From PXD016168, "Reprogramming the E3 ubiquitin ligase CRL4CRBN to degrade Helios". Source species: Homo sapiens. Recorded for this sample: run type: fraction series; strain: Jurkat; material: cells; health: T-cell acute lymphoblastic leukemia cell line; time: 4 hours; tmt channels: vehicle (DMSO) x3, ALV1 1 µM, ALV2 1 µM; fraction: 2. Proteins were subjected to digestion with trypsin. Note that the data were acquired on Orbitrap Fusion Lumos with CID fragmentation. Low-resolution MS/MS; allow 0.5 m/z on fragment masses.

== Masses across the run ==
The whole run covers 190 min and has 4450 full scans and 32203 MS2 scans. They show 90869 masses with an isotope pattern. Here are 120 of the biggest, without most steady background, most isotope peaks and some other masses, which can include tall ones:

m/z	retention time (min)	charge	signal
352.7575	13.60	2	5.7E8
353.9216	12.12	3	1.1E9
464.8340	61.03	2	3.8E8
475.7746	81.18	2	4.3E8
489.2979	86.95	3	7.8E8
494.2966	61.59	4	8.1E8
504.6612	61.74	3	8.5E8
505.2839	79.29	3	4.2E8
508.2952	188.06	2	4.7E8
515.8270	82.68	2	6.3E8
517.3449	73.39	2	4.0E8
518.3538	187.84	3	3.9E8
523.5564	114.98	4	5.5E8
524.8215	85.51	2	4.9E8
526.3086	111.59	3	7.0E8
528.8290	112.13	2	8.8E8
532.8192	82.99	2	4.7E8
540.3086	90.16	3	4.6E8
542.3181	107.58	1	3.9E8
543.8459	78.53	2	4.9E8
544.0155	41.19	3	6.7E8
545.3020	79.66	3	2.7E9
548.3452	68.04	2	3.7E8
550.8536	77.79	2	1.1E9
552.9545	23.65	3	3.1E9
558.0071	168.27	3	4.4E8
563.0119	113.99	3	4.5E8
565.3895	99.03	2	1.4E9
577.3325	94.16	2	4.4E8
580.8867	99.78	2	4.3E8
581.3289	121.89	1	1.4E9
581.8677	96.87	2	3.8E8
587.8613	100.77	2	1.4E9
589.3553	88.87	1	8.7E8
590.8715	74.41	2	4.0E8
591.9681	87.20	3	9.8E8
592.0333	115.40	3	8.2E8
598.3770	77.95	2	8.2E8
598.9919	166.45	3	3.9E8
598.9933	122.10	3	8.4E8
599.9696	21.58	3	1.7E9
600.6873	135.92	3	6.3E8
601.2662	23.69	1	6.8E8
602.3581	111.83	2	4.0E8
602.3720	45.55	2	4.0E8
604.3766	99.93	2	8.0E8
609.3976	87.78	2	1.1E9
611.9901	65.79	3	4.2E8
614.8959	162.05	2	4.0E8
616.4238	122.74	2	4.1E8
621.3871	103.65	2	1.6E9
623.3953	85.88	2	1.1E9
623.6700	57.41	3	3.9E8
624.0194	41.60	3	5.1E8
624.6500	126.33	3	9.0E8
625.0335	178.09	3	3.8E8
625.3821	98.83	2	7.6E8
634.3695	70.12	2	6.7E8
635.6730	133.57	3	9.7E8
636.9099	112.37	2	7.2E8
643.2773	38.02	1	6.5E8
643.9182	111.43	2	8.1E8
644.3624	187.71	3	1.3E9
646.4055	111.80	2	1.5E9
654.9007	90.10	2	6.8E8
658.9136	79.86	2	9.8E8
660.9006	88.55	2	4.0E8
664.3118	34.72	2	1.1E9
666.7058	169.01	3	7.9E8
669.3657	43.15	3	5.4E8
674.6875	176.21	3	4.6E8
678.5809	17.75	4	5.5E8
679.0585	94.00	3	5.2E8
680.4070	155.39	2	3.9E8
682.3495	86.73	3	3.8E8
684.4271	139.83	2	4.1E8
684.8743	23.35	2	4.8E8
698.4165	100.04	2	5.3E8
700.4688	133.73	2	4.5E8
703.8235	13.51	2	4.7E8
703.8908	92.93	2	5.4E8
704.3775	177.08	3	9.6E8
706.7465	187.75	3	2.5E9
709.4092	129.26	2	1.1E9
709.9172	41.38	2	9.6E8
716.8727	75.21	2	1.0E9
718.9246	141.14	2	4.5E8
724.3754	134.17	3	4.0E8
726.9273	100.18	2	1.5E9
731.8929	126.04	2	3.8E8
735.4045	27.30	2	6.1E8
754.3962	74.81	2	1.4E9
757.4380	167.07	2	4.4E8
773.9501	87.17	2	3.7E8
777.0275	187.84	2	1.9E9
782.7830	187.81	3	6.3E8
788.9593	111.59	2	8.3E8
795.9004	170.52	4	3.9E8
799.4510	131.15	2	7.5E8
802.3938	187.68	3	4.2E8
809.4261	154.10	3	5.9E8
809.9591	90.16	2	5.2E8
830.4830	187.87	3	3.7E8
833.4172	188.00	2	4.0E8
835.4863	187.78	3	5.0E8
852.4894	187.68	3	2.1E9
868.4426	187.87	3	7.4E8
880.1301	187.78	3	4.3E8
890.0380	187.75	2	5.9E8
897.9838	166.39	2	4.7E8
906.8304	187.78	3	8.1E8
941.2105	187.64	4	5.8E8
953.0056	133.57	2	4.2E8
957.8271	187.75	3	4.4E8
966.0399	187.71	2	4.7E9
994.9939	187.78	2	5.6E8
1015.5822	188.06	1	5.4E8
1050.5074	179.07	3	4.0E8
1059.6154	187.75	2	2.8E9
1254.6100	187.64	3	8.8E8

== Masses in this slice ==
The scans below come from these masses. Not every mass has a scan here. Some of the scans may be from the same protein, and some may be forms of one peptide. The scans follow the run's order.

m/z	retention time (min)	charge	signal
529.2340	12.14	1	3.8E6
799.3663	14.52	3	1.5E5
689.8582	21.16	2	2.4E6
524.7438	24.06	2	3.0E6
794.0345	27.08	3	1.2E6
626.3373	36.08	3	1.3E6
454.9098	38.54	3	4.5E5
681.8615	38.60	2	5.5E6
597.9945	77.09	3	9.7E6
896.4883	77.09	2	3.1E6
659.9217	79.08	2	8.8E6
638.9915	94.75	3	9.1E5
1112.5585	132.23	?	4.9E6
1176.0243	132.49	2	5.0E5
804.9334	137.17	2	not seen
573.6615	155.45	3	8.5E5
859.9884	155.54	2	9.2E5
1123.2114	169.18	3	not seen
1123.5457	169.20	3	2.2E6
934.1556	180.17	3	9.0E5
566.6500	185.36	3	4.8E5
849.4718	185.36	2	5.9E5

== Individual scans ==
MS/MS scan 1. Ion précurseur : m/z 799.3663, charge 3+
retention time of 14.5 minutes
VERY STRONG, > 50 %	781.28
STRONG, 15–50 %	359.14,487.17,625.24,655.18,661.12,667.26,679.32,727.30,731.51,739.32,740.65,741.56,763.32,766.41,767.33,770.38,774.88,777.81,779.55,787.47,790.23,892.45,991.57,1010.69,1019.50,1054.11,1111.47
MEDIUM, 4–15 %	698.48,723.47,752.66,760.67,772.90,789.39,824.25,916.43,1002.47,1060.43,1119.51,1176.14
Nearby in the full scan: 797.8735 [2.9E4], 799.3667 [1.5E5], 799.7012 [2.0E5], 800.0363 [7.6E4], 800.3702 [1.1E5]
Peptide: [+229.1629]-EVM[+15.9949]ESAVGNSSGSGQNEESPR
Estimated confidence: high, 90%
From: F-box only protein 28 (FBXO28, Q9NVF7)
Peak assignments: y3 or b1 = 359.14; b10^2+ = 625.24; y6 = 731.51; y16-H2O^2+ = 779.55; b6 = 892.45; y8 = 916.43; b7 = 991.57; b18-H2O^2+ or y20-H2O^2+ = 1010.69; y20^2+ or b18^2+ = 1019.50; b19-H2O^2+ = 1054.11; y10 = 1060.43; b20^2+ = 1111.47

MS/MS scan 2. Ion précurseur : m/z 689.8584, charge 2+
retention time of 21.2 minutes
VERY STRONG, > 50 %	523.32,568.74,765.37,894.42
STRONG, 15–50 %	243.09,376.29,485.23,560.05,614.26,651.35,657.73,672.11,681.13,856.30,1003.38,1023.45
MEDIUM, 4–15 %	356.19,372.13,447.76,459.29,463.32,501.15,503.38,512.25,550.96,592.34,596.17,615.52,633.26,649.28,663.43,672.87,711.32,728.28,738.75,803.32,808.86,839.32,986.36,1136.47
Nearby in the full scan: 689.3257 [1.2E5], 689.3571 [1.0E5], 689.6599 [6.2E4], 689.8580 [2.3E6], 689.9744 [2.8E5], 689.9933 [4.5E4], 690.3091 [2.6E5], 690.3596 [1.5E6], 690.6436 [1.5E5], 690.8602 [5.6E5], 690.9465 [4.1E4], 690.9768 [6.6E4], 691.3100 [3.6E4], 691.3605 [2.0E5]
Peptide: LELEENQM[+15.9949]K[+229.1629]
Estimated confidence: very high, 99%
From: ATP-binding cassette sub-family F member 2 (ABCF2, Q9UG63)
Peak assignments: b2 = 243.09; b3 = 356.19; y1 = 376.29; y5^2+ = 447.76; b4 = 485.23; y6-H2O^2+ = 503.38; y6^2+ = 512.25; y2 = 523.32; y7^2+ = 568.74; b5-H2O = 596.17; b5 = 614.26; y3 = 651.35; precursor-H2O^2+ = 681.13; b6-NH3 = 711.32; b6 = 728.28; y4 = 765.37; b7-NH3 = 839.32; b7 = 856.30; y5 = 894.42; b8-NH3 = 986.36; b8 = 1003.38; y6 = 1023.45; y7 = 1136.47

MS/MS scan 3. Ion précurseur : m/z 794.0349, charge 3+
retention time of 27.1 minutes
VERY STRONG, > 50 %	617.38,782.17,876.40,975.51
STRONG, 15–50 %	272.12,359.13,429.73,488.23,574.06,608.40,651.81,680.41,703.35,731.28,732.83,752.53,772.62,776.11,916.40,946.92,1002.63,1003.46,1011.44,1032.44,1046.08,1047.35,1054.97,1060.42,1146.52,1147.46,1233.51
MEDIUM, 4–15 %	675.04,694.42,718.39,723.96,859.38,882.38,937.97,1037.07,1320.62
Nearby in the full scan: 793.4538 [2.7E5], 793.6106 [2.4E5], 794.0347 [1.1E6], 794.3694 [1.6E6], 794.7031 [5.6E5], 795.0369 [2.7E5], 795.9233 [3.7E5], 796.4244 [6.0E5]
Compared with scan 1, the neutral mass is about 15.99 Da lighter. Recurring here: that scan's y6, y8 and y10. Shifted by that mass: that scan's b6 to 876.40, b7 to 975.51.
Peptide: [+229.1629]-EVMESAVGNSSGSGQNEESPR
Estimated confidence: very high, 99%
From: F-box only protein 28 (FBXO28, Q9NVF7)
Peak assignments: y2 = 272.12; y3 or b1 = 359.13; y4 = 488.23; y11^2+ or b9^2+ = 574.06; b10-H2O^2+ = 608.40; b10^2+ or y5 = 617.38; b11-H2O^2+ = 651.81; y13^2+ = 675.04; b12-H2O^2+ = 680.41; y14-H2O^2+ = 694.42; y14^2+ = 703.35; b4 = 718.39; b13-H2O^2+ = 723.96; y6 = 731.28; b13^2+ = 732.83; b14-H2O^2+ or y15^2+ = 752.53; y7 = 859.38; b6 = 876.40; b16^2+ = 882.38; y8 = 916.40; b17-H2O^2+ = 937.97; b17^2+ = 946.92; b7 = 975.51; b18-H2O^2+ or y20-H2O^2+ = 1002.63; y9 = 1003.46; y20^2+ or b18^2+ = 1011.44; b8 = 1032.44; b19-H2O^2+ = 1046.08; b19^2+ = 1054.97; y10 = 1060.42; b9 = 1146.52; b10 = 1233.51; b11 = 1320.62

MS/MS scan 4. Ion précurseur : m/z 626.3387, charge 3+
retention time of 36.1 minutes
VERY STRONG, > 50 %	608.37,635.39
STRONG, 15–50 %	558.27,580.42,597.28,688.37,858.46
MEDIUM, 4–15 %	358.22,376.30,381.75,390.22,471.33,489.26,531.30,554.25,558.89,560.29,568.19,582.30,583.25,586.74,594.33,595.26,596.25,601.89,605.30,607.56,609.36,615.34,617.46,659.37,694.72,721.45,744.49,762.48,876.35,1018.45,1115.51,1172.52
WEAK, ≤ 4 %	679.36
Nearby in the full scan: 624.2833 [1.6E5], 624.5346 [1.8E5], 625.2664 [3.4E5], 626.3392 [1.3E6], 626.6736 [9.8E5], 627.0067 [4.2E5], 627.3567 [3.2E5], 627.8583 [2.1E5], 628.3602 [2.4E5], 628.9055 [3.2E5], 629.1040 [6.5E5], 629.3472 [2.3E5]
Peptide: [+229.1629]-QLHPGPC[+57.0215]GLQAVSQR
Estimated confidence: very high, 99%
From: Histone-lysine N-methyltransferase 2B (KMT2B, Q9UMN6)
Peak assignments: b1 = 358.22; b5^2+ = 381.75; y3 = 390.22; b2 = 471.33; y4 = 489.26; y10^2+ = 558.27; y5 = 560.29; a3 = 580.42; b9^2+ = 595.26; b3 = 608.37; b3 13C = 609.36; y12^2+ = 635.39; b10^2+ = 659.37; y6 = 688.37; b11^2+ or y13-H2O^2+ = 694.72; b5 = 762.48; y8 = 858.46; y9 = 1018.45; y10 = 1115.51; y11 = 1172.52

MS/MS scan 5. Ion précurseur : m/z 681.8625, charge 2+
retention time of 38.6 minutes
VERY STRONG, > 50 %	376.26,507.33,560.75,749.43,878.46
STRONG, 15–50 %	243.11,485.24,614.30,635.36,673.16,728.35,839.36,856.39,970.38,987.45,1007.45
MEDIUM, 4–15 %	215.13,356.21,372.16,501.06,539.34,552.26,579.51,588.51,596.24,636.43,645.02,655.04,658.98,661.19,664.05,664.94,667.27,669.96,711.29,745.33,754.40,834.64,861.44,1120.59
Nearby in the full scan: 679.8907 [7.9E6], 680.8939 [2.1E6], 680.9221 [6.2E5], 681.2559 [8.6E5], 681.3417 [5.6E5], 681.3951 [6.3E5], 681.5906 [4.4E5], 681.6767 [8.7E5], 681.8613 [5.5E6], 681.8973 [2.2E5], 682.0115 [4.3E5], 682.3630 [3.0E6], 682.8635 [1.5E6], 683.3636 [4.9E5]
Relative to scan 2, the neutral mass is about 15.99 Da lighter. The peaks in common include scan 2's b2, b3, b4, b5, b6, b7 and y1. Shifted by that mass: that scan's b8 to 987.45, y2 to 507.33, y3 to 635.36, y4 to 749.43, y5 to 878.46.
Peptide: LELEENQMK[+229.1629]
Estimated confidence: very high, 99%
From: ATP-binding cassette sub-family F member 2 (ABCF2, Q9UG63)
Peak assignments: a2 = 215.13; b2 = 243.11; b3 = 356.21; y1 = 376.26; b4 = 485.24; y2 = 507.33; y7^2+ = 560.75; b5-H2O = 596.24; b5 = 614.30; y3 = 635.36; y3 13C = 636.43; precursor-H2O^2+ = 673.16; b6-NH3 = 711.29; b6 = 728.35; y4 = 749.43; b7-NH3 = 839.36; b7 = 856.39; y5-NH3 = 861.44; y5 = 878.46; b8-NH3 = 970.38; b8 = 987.45; y6 = 1007.45; y7 = 1120.59

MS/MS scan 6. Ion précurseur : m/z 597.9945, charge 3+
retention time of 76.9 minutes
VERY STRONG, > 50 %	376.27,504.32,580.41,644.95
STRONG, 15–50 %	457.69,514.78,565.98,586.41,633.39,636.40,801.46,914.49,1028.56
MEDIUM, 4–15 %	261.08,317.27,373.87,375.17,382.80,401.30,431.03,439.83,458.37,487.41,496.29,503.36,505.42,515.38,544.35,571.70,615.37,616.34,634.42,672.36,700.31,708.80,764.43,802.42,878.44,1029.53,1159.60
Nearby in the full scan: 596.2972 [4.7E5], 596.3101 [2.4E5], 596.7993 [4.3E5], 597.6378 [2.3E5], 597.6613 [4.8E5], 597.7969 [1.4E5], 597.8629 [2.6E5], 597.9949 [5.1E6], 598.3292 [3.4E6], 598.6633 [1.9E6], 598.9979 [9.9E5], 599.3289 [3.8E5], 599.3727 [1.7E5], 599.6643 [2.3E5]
Peptide: [+229.1629]-NISQELNMEQK[+229.1629]
Estimated confidence: very high, 99%
From: PHD finger protein 14 (PHF14, O94880)
Peak assignments: y3^2+ = 317.27; y1 = 376.27; y4^2+ = 382.80; b5^2+ = 401.30; y5^2+ = 439.83; b6^2+ = 457.69; y6-H2O^2+ or y2-NH3 = 487.41; y6^2+ = 496.29; y2 = 504.32; y2 13C = 505.42; b7^2+ = 514.78; b3 = 544.35; b8^2+ = 580.41; y3-H2O = 615.37; y3 = 633.39; y3 13C = 634.42; b9^2+ = 644.95; b4 = 672.36; b10-H2O^2+ or b10-NH3^2+ = 700.31; b10^2+ = 708.80; y4 = 764.43; b5 = 801.46; b5 13C = 802.42; y5 = 878.44; b6 = 914.49; b7 = 1028.56; b7 13C = 1029.53; b8 = 1159.60

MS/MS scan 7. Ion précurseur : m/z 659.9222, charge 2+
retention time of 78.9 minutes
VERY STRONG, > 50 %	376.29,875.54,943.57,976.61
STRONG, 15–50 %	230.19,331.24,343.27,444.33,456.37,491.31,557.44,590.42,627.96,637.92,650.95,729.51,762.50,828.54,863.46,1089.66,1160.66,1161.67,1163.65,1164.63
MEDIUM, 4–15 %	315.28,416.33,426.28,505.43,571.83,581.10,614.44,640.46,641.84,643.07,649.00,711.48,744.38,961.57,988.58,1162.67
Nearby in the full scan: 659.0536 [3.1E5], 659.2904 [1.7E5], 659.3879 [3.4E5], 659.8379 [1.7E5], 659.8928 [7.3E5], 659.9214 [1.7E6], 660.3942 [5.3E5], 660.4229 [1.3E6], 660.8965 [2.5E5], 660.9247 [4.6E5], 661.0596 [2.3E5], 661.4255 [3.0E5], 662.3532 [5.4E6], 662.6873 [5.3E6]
Peptide: [+229.1629]-IITTAVDK[+229.1629]
Estimated confidence: very high, 99%
From: Uridine-cytidine kinase-like 1 (UCKL1, Q9NWZ5)
Peak assignments: a1 = 315.28; y4^2+ = 331.24; b1 = 343.27; y1 = 376.29; b2 = 456.37; y2 = 491.31; b3 = 557.44; y3 = 590.42; b4-H2O = 640.46; precursor-H2O^2+ = 650.95; b5-H2O = 711.48; b5 = 729.51; y5-H2O = 744.38; y5 = 762.50; b6 = 828.54; y6 = 863.46; b7 = 943.57; y7 = 976.61

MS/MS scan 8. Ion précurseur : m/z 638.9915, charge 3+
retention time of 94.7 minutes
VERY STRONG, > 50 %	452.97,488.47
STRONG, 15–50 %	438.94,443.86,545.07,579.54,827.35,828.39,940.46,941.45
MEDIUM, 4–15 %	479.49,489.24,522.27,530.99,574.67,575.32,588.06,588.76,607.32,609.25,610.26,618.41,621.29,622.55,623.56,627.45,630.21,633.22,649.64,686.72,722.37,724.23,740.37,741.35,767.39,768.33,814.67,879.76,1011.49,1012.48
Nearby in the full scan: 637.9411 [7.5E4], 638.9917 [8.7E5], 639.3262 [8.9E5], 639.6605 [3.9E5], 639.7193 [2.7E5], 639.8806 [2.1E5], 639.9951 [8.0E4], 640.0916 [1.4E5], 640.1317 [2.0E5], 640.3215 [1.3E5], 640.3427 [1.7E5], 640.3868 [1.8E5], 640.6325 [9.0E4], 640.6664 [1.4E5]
Peptide: [+229.1629]-FESSSHAISMSAYLR
Estimated confidence: very high, 99%
From: Exocyst complex component 4 (EXOC4, Q96A65)
Peak assignments: b6^2+ = 452.97; b7^2+ = 488.47; y4 = 522.27; b8^2+ = 545.07; y10^2+ = 574.67; b9-H2O^2+ = 579.54; b9^2+ = 588.76; y5 = 609.25; y5 13C = 610.26; y11^2+ = 618.41; y6-H2O = 722.37; y6 = 740.37; b5 = 767.39; y7 = 827.35; y8 = 940.46; y9 = 1011.49

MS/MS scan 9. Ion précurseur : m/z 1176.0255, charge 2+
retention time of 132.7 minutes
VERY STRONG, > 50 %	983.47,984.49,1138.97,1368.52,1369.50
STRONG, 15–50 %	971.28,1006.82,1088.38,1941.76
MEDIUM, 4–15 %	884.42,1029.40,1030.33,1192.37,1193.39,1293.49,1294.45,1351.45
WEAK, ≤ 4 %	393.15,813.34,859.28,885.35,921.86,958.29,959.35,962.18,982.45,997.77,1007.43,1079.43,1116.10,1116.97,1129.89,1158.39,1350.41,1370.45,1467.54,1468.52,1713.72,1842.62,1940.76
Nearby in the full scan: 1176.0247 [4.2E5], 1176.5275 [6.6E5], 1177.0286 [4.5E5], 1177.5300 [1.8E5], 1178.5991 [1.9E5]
Peptide: [+229.1629]-YFGTDAVPDGSDEEEVAYTG
Estimated confidence: high, 90%
From: Uridine-cytidine kinase-like 1 (UCKL1, Q9NWZ5)
Peak assignments: b5 = 813.34; b6 = 884.42; b6 13C = 885.35; b7 = 983.47; y13-H2O = 1350.41; y13 = 1368.52; y14 = 1467.54; y19-NH3 = 1941.76

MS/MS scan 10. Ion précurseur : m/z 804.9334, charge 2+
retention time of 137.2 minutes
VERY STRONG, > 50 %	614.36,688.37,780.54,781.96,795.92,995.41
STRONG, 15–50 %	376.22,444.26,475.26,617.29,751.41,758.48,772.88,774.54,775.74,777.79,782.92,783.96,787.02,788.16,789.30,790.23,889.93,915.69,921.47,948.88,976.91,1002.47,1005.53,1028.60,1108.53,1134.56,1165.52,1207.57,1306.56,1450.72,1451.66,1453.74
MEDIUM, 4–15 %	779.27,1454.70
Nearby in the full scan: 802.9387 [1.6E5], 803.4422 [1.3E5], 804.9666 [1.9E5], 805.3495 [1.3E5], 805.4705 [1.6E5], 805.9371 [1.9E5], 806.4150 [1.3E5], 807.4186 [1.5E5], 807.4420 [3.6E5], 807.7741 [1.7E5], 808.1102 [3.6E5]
Peptide: [+229.1629]-S[+27.9949]VYSWDIVVQR
Estimated confidence: high, 90%
From: Eukaryotic translation initiation factor 3 subunit D (EIF3D, O15371)
Peak assignments: b2 = 444.26; y5 = 614.36; precursor-H2O^2+ = 795.92; b6 = 995.41; y8 = 1002.47; b7 = 1108.53; y9 = 1165.52; b8 = 1207.57; b9 = 1306.56

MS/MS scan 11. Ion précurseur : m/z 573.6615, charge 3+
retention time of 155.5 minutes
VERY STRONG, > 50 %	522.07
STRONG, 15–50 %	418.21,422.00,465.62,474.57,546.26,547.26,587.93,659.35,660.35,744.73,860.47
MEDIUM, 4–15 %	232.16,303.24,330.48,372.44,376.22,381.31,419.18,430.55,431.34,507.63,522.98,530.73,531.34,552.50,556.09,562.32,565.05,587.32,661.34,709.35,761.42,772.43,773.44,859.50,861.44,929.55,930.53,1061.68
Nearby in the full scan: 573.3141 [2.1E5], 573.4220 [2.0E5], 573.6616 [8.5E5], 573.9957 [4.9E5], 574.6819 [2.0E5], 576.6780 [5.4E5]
Peptide: [+229.1629]-M[+15.9949]LGLTVSLIQDAGR
Estimated confidence: very high, 99%
From: Peptidyl-tRNA hydrolase 2, mitochondrial (PTRH2, Q9Y3E5)
Peak assignments: y2 = 232.16; y3 = 303.24; b5^2+ = 381.31; y4 = 418.21; y4 13C = 419.18; y8^2+ = 430.55; b7^2+ = 474.57; b8-H2O^2+ = 522.07; b8^2+ or y10^2+ = 530.73; y5 = 546.26; b9^2+ or y11^2+ = 587.32; y6 = 659.35; b11^2+ = 709.35; b12^2+ = 744.73; b5 = 761.42; y7 = 772.43; y8 = 859.50; b6 = 860.47; b6 13C = 861.44; b7-H2O = 929.55

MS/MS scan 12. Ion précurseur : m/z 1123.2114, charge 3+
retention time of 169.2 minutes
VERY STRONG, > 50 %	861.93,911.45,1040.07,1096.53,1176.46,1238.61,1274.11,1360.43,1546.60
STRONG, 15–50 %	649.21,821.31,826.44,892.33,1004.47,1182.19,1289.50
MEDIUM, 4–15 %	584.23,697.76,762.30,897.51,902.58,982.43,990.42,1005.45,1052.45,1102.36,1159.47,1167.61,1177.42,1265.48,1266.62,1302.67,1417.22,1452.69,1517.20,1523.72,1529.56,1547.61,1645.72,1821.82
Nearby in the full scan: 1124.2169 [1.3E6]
Peptide: [+229.1629]-LLNSEHEDVQEQAVWALGNIAGDNAEC[+57.0215]R
Estimated confidence: very high, 99%
From: Importin subunit alpha-6 (KPNA5, O15131)
Peak assignments: b8^2+ = 584.23; y5 = 649.21; b10^2+ = 697.76; b11^2+ = 762.30; y7 = 821.31; b12^2+ = 826.44; b13^2+ = 861.93; y8 = 892.33; b14-H2O^2+ = 902.58; b14^2+ = 911.45; b15^2+ = 1004.47; b16^2+ = 1040.07; b7 = 1052.45; b17^2+ = 1096.53; y10-NH3 = 1102.36; y11-NH3 = 1159.47; b8 = 1167.61; y11 = 1176.46; y11 13C = 1177.42; b19^2+ = 1182.19; b20^2+ = 1238.61; b9 = 1266.62; b21^2+ = 1274.11; y12 = 1289.50; b22^2+ = 1302.67; y13 or b23^2+ = 1360.43; b24^2+ = 1417.22; b25^2+ = 1452.69; b26^2+ = 1517.20; b11 = 1523.72; y14-NH3 = 1529.56; y14 = 1546.60; y14 13C = 1547.61; y15 = 1645.72; b14 = 1821.82

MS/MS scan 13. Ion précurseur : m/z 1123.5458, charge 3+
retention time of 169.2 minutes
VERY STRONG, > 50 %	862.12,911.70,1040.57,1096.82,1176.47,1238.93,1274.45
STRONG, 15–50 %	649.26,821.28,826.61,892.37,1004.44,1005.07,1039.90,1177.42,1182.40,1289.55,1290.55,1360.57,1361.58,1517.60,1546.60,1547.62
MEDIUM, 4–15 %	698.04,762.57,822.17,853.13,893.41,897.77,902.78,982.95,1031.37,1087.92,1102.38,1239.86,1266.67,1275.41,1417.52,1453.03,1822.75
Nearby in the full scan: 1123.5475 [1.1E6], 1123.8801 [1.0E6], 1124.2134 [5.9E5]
Peptide: [+229.1629]-LLNSEHEDVQEQAVWALGNIAGDNAEC[+57.0215]R picked at isotope +1
Estimated confidence: moderate, 80%
Runners-up: [+229.1629]-LLNSEHEDVQEQAVWALGN[+0.9840]IAGDNAEC[+57.0215]R - very low, 15%
From: Importin subunit alpha-6 (KPNA5, O15131)
Peak assignments under the best match: y5 = 649.26; b10^2+ = 698.04; b11^2+ = 762.57; y7 = 821.28; y7 13C = 822.17; b12^2+ = 826.61; b13^2+ = 862.12; y8 = 892.37; y8 13C = 893.41; b14^2+ = 911.70; b15^2+ = 1004.44; b16^2+ = 1039.90; b17-H2O^2+ or b17-NH3^2+ = 1087.92; b17^2+ = 1096.82; y10-NH3 = 1102.38; y11 = 1176.47; y11 13C = 1177.42; b19^2+ = 1182.40; b20^2+ = 1238.93; b9 = 1266.67; b21^2+ = 1274.45; y12 = 1289.55; y12 13C = 1290.55; y13 = 1360.57; y13 13C = 1361.58; b24^2+ = 1417.52; b25^2+ = 1453.03; b26^2+ = 1517.60; y14 = 1546.60; y14 13C = 1547.62

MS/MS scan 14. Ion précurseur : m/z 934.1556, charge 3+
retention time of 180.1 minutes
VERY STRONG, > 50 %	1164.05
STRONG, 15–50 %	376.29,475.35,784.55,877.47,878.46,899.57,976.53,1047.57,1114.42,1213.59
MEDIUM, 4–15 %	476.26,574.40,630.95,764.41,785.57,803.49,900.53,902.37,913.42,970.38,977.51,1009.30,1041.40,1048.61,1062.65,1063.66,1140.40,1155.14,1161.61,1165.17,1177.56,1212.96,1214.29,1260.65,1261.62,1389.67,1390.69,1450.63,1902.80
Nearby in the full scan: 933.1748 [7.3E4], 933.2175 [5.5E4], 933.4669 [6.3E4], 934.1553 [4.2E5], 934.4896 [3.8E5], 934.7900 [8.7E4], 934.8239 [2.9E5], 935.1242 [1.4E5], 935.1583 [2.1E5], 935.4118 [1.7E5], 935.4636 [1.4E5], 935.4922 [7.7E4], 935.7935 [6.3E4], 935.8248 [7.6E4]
Peptide: [+229.1629]-EGNYAIVANVESM[+15.9949]DYDPLVVK[+229.1629]
Estimated confidence: very high, 99%
From: Exocyst complex component 4 (EXOC4, Q96A65)
Peak assignments: y1 = 376.29; y2 = 475.35; y2 13C = 476.26; y3 = 574.40; b10^2+ = 630.95; b5 = 764.41; y5 = 784.55; y5 13C = 785.57; b13-H2O^2+ = 803.49; b6 or y13^2+ = 877.47; y6 = 899.57; y6 13C = 900.53; y14^2+ = 913.42; b7 = 976.53; b7 13C = 977.51; b16^2+ = 1009.30; b8 = 1047.57; y7 = 1062.65; b18^2+ = 1114.42; b9 = 1161.61; b19^2+ = 1164.05; y8 = 1177.56; b20^2+ = 1213.59; b10 = 1260.65; b10 13C = 1261.62; b11 = 1389.67

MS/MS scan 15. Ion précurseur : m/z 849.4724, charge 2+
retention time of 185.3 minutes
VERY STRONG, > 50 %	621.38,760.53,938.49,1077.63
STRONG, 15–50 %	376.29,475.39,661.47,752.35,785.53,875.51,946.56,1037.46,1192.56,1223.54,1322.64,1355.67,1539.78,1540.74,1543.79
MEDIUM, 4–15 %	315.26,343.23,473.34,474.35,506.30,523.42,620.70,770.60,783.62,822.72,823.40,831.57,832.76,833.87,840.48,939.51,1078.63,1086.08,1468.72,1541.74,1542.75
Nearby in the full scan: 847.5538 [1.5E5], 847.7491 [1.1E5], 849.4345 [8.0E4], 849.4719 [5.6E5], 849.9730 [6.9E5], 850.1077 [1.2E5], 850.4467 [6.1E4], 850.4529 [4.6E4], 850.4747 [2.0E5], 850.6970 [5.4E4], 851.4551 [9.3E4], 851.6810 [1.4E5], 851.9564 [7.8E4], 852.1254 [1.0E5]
Peptide: [+229.1629]-LYDMADVWVK[+229.1629]
Estimated confidence: very high, 99%
From: Exocyst complex component 4 (EXOC4, Q96A65)
Peak assignments: a1 = 315.26; b1 = 343.23; y1 = 376.29; y2 = 475.39; b2 = 506.30; b3 = 621.38; y3 = 661.47; b4 = 752.35; y4 = 760.53; b5 = 823.40; precursor-H2O^2+ = 840.48; y5 = 875.51; b6 = 938.49; b6 13C = 939.51; y6 = 946.56; b7 = 1037.46; y7 = 1077.63; y7 13C = 1078.63; y8 = 1192.56; b8 = 1223.54; b9 = 1322.64; y9 = 1355.67

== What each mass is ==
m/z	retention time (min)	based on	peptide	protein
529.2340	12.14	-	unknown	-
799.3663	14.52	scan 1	[+229.1629]-EVM[+15.9949]ESAVGNSSGSGQNEESPR	FBXO28
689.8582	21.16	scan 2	LELEENQM[+15.9949]K[+229.1629]	ABCF2
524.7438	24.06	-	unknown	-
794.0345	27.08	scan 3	[+229.1629]-EVMESAVGNSSGSGQNEESPR	FBXO28
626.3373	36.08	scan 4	[+229.1629]-QLHPGPC[+57.0215]GLQAVSQR	KMT2B
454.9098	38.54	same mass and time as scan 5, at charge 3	LELEENQMK[+229.1629]	ABCF2
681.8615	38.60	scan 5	LELEENQMK[+229.1629]	ABCF2
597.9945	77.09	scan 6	[+229.1629]-NISQELNMEQK[+229.1629]	PHF14
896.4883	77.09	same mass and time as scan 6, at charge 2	[+229.1629]-NISQELNMEQK[+229.1629]	PHF14
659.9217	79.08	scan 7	[+229.1629]-IITTAVDK[+229.1629]	UCKL1
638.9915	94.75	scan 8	[+229.1629]-FESSSHAISMSAYLR	EXOC4
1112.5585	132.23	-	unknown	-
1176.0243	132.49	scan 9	[+229.1629]-YFGTDAVPDGSDEEEVAYTG	UCKL1
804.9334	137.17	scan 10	[+229.1629]-S[+27.9949]VYSWDIVVQR	EIF3D
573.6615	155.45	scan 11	[+229.1629]-M[+15.9949]LGLTVSLIQDAGR	PTRH2
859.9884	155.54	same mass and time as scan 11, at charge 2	[+229.1629]-M[+15.9949]LGLTVSLIQDAGR	PTRH2
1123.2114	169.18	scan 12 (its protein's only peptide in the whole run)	[+229.1629]-LLNSEHEDVQEQAVWALGNIAGDNAEC[+57.0215]R	KPNA5 (rests on one peptide)
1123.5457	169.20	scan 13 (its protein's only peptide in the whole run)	[+229.1629]-LLNSEHEDVQEQAVWALGNIAGDNAEC[+57.0215]R picked at isotope +1 (uncertain)	KPNA5 (rests on one peptide)
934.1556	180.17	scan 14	[+229.1629]-EGNYAIVANVESM[+15.9949]DYDPLVVK[+229.1629]	EXOC4
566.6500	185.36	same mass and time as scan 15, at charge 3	[+229.1629]-LYDMADVWVK[+229.1629]	EXOC4
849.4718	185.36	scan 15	[+229.1629]-LYDMADVWVK[+229.1629]	EXOC4

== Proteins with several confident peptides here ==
- Scans 7 and 9: 2 peptides of Uridine-cytidine kinase-like 1 (UCKL1, Q9NWZ5). These scans cover residues 503-510 and 529-548 of its 548 residues.
- Scans 8, 14 and 15: 3 peptides of Exocyst complex component 4 (EXOC4, Q96A65). These scans cover residues 379-388, 444-458 and 796-816 of its 974 residues.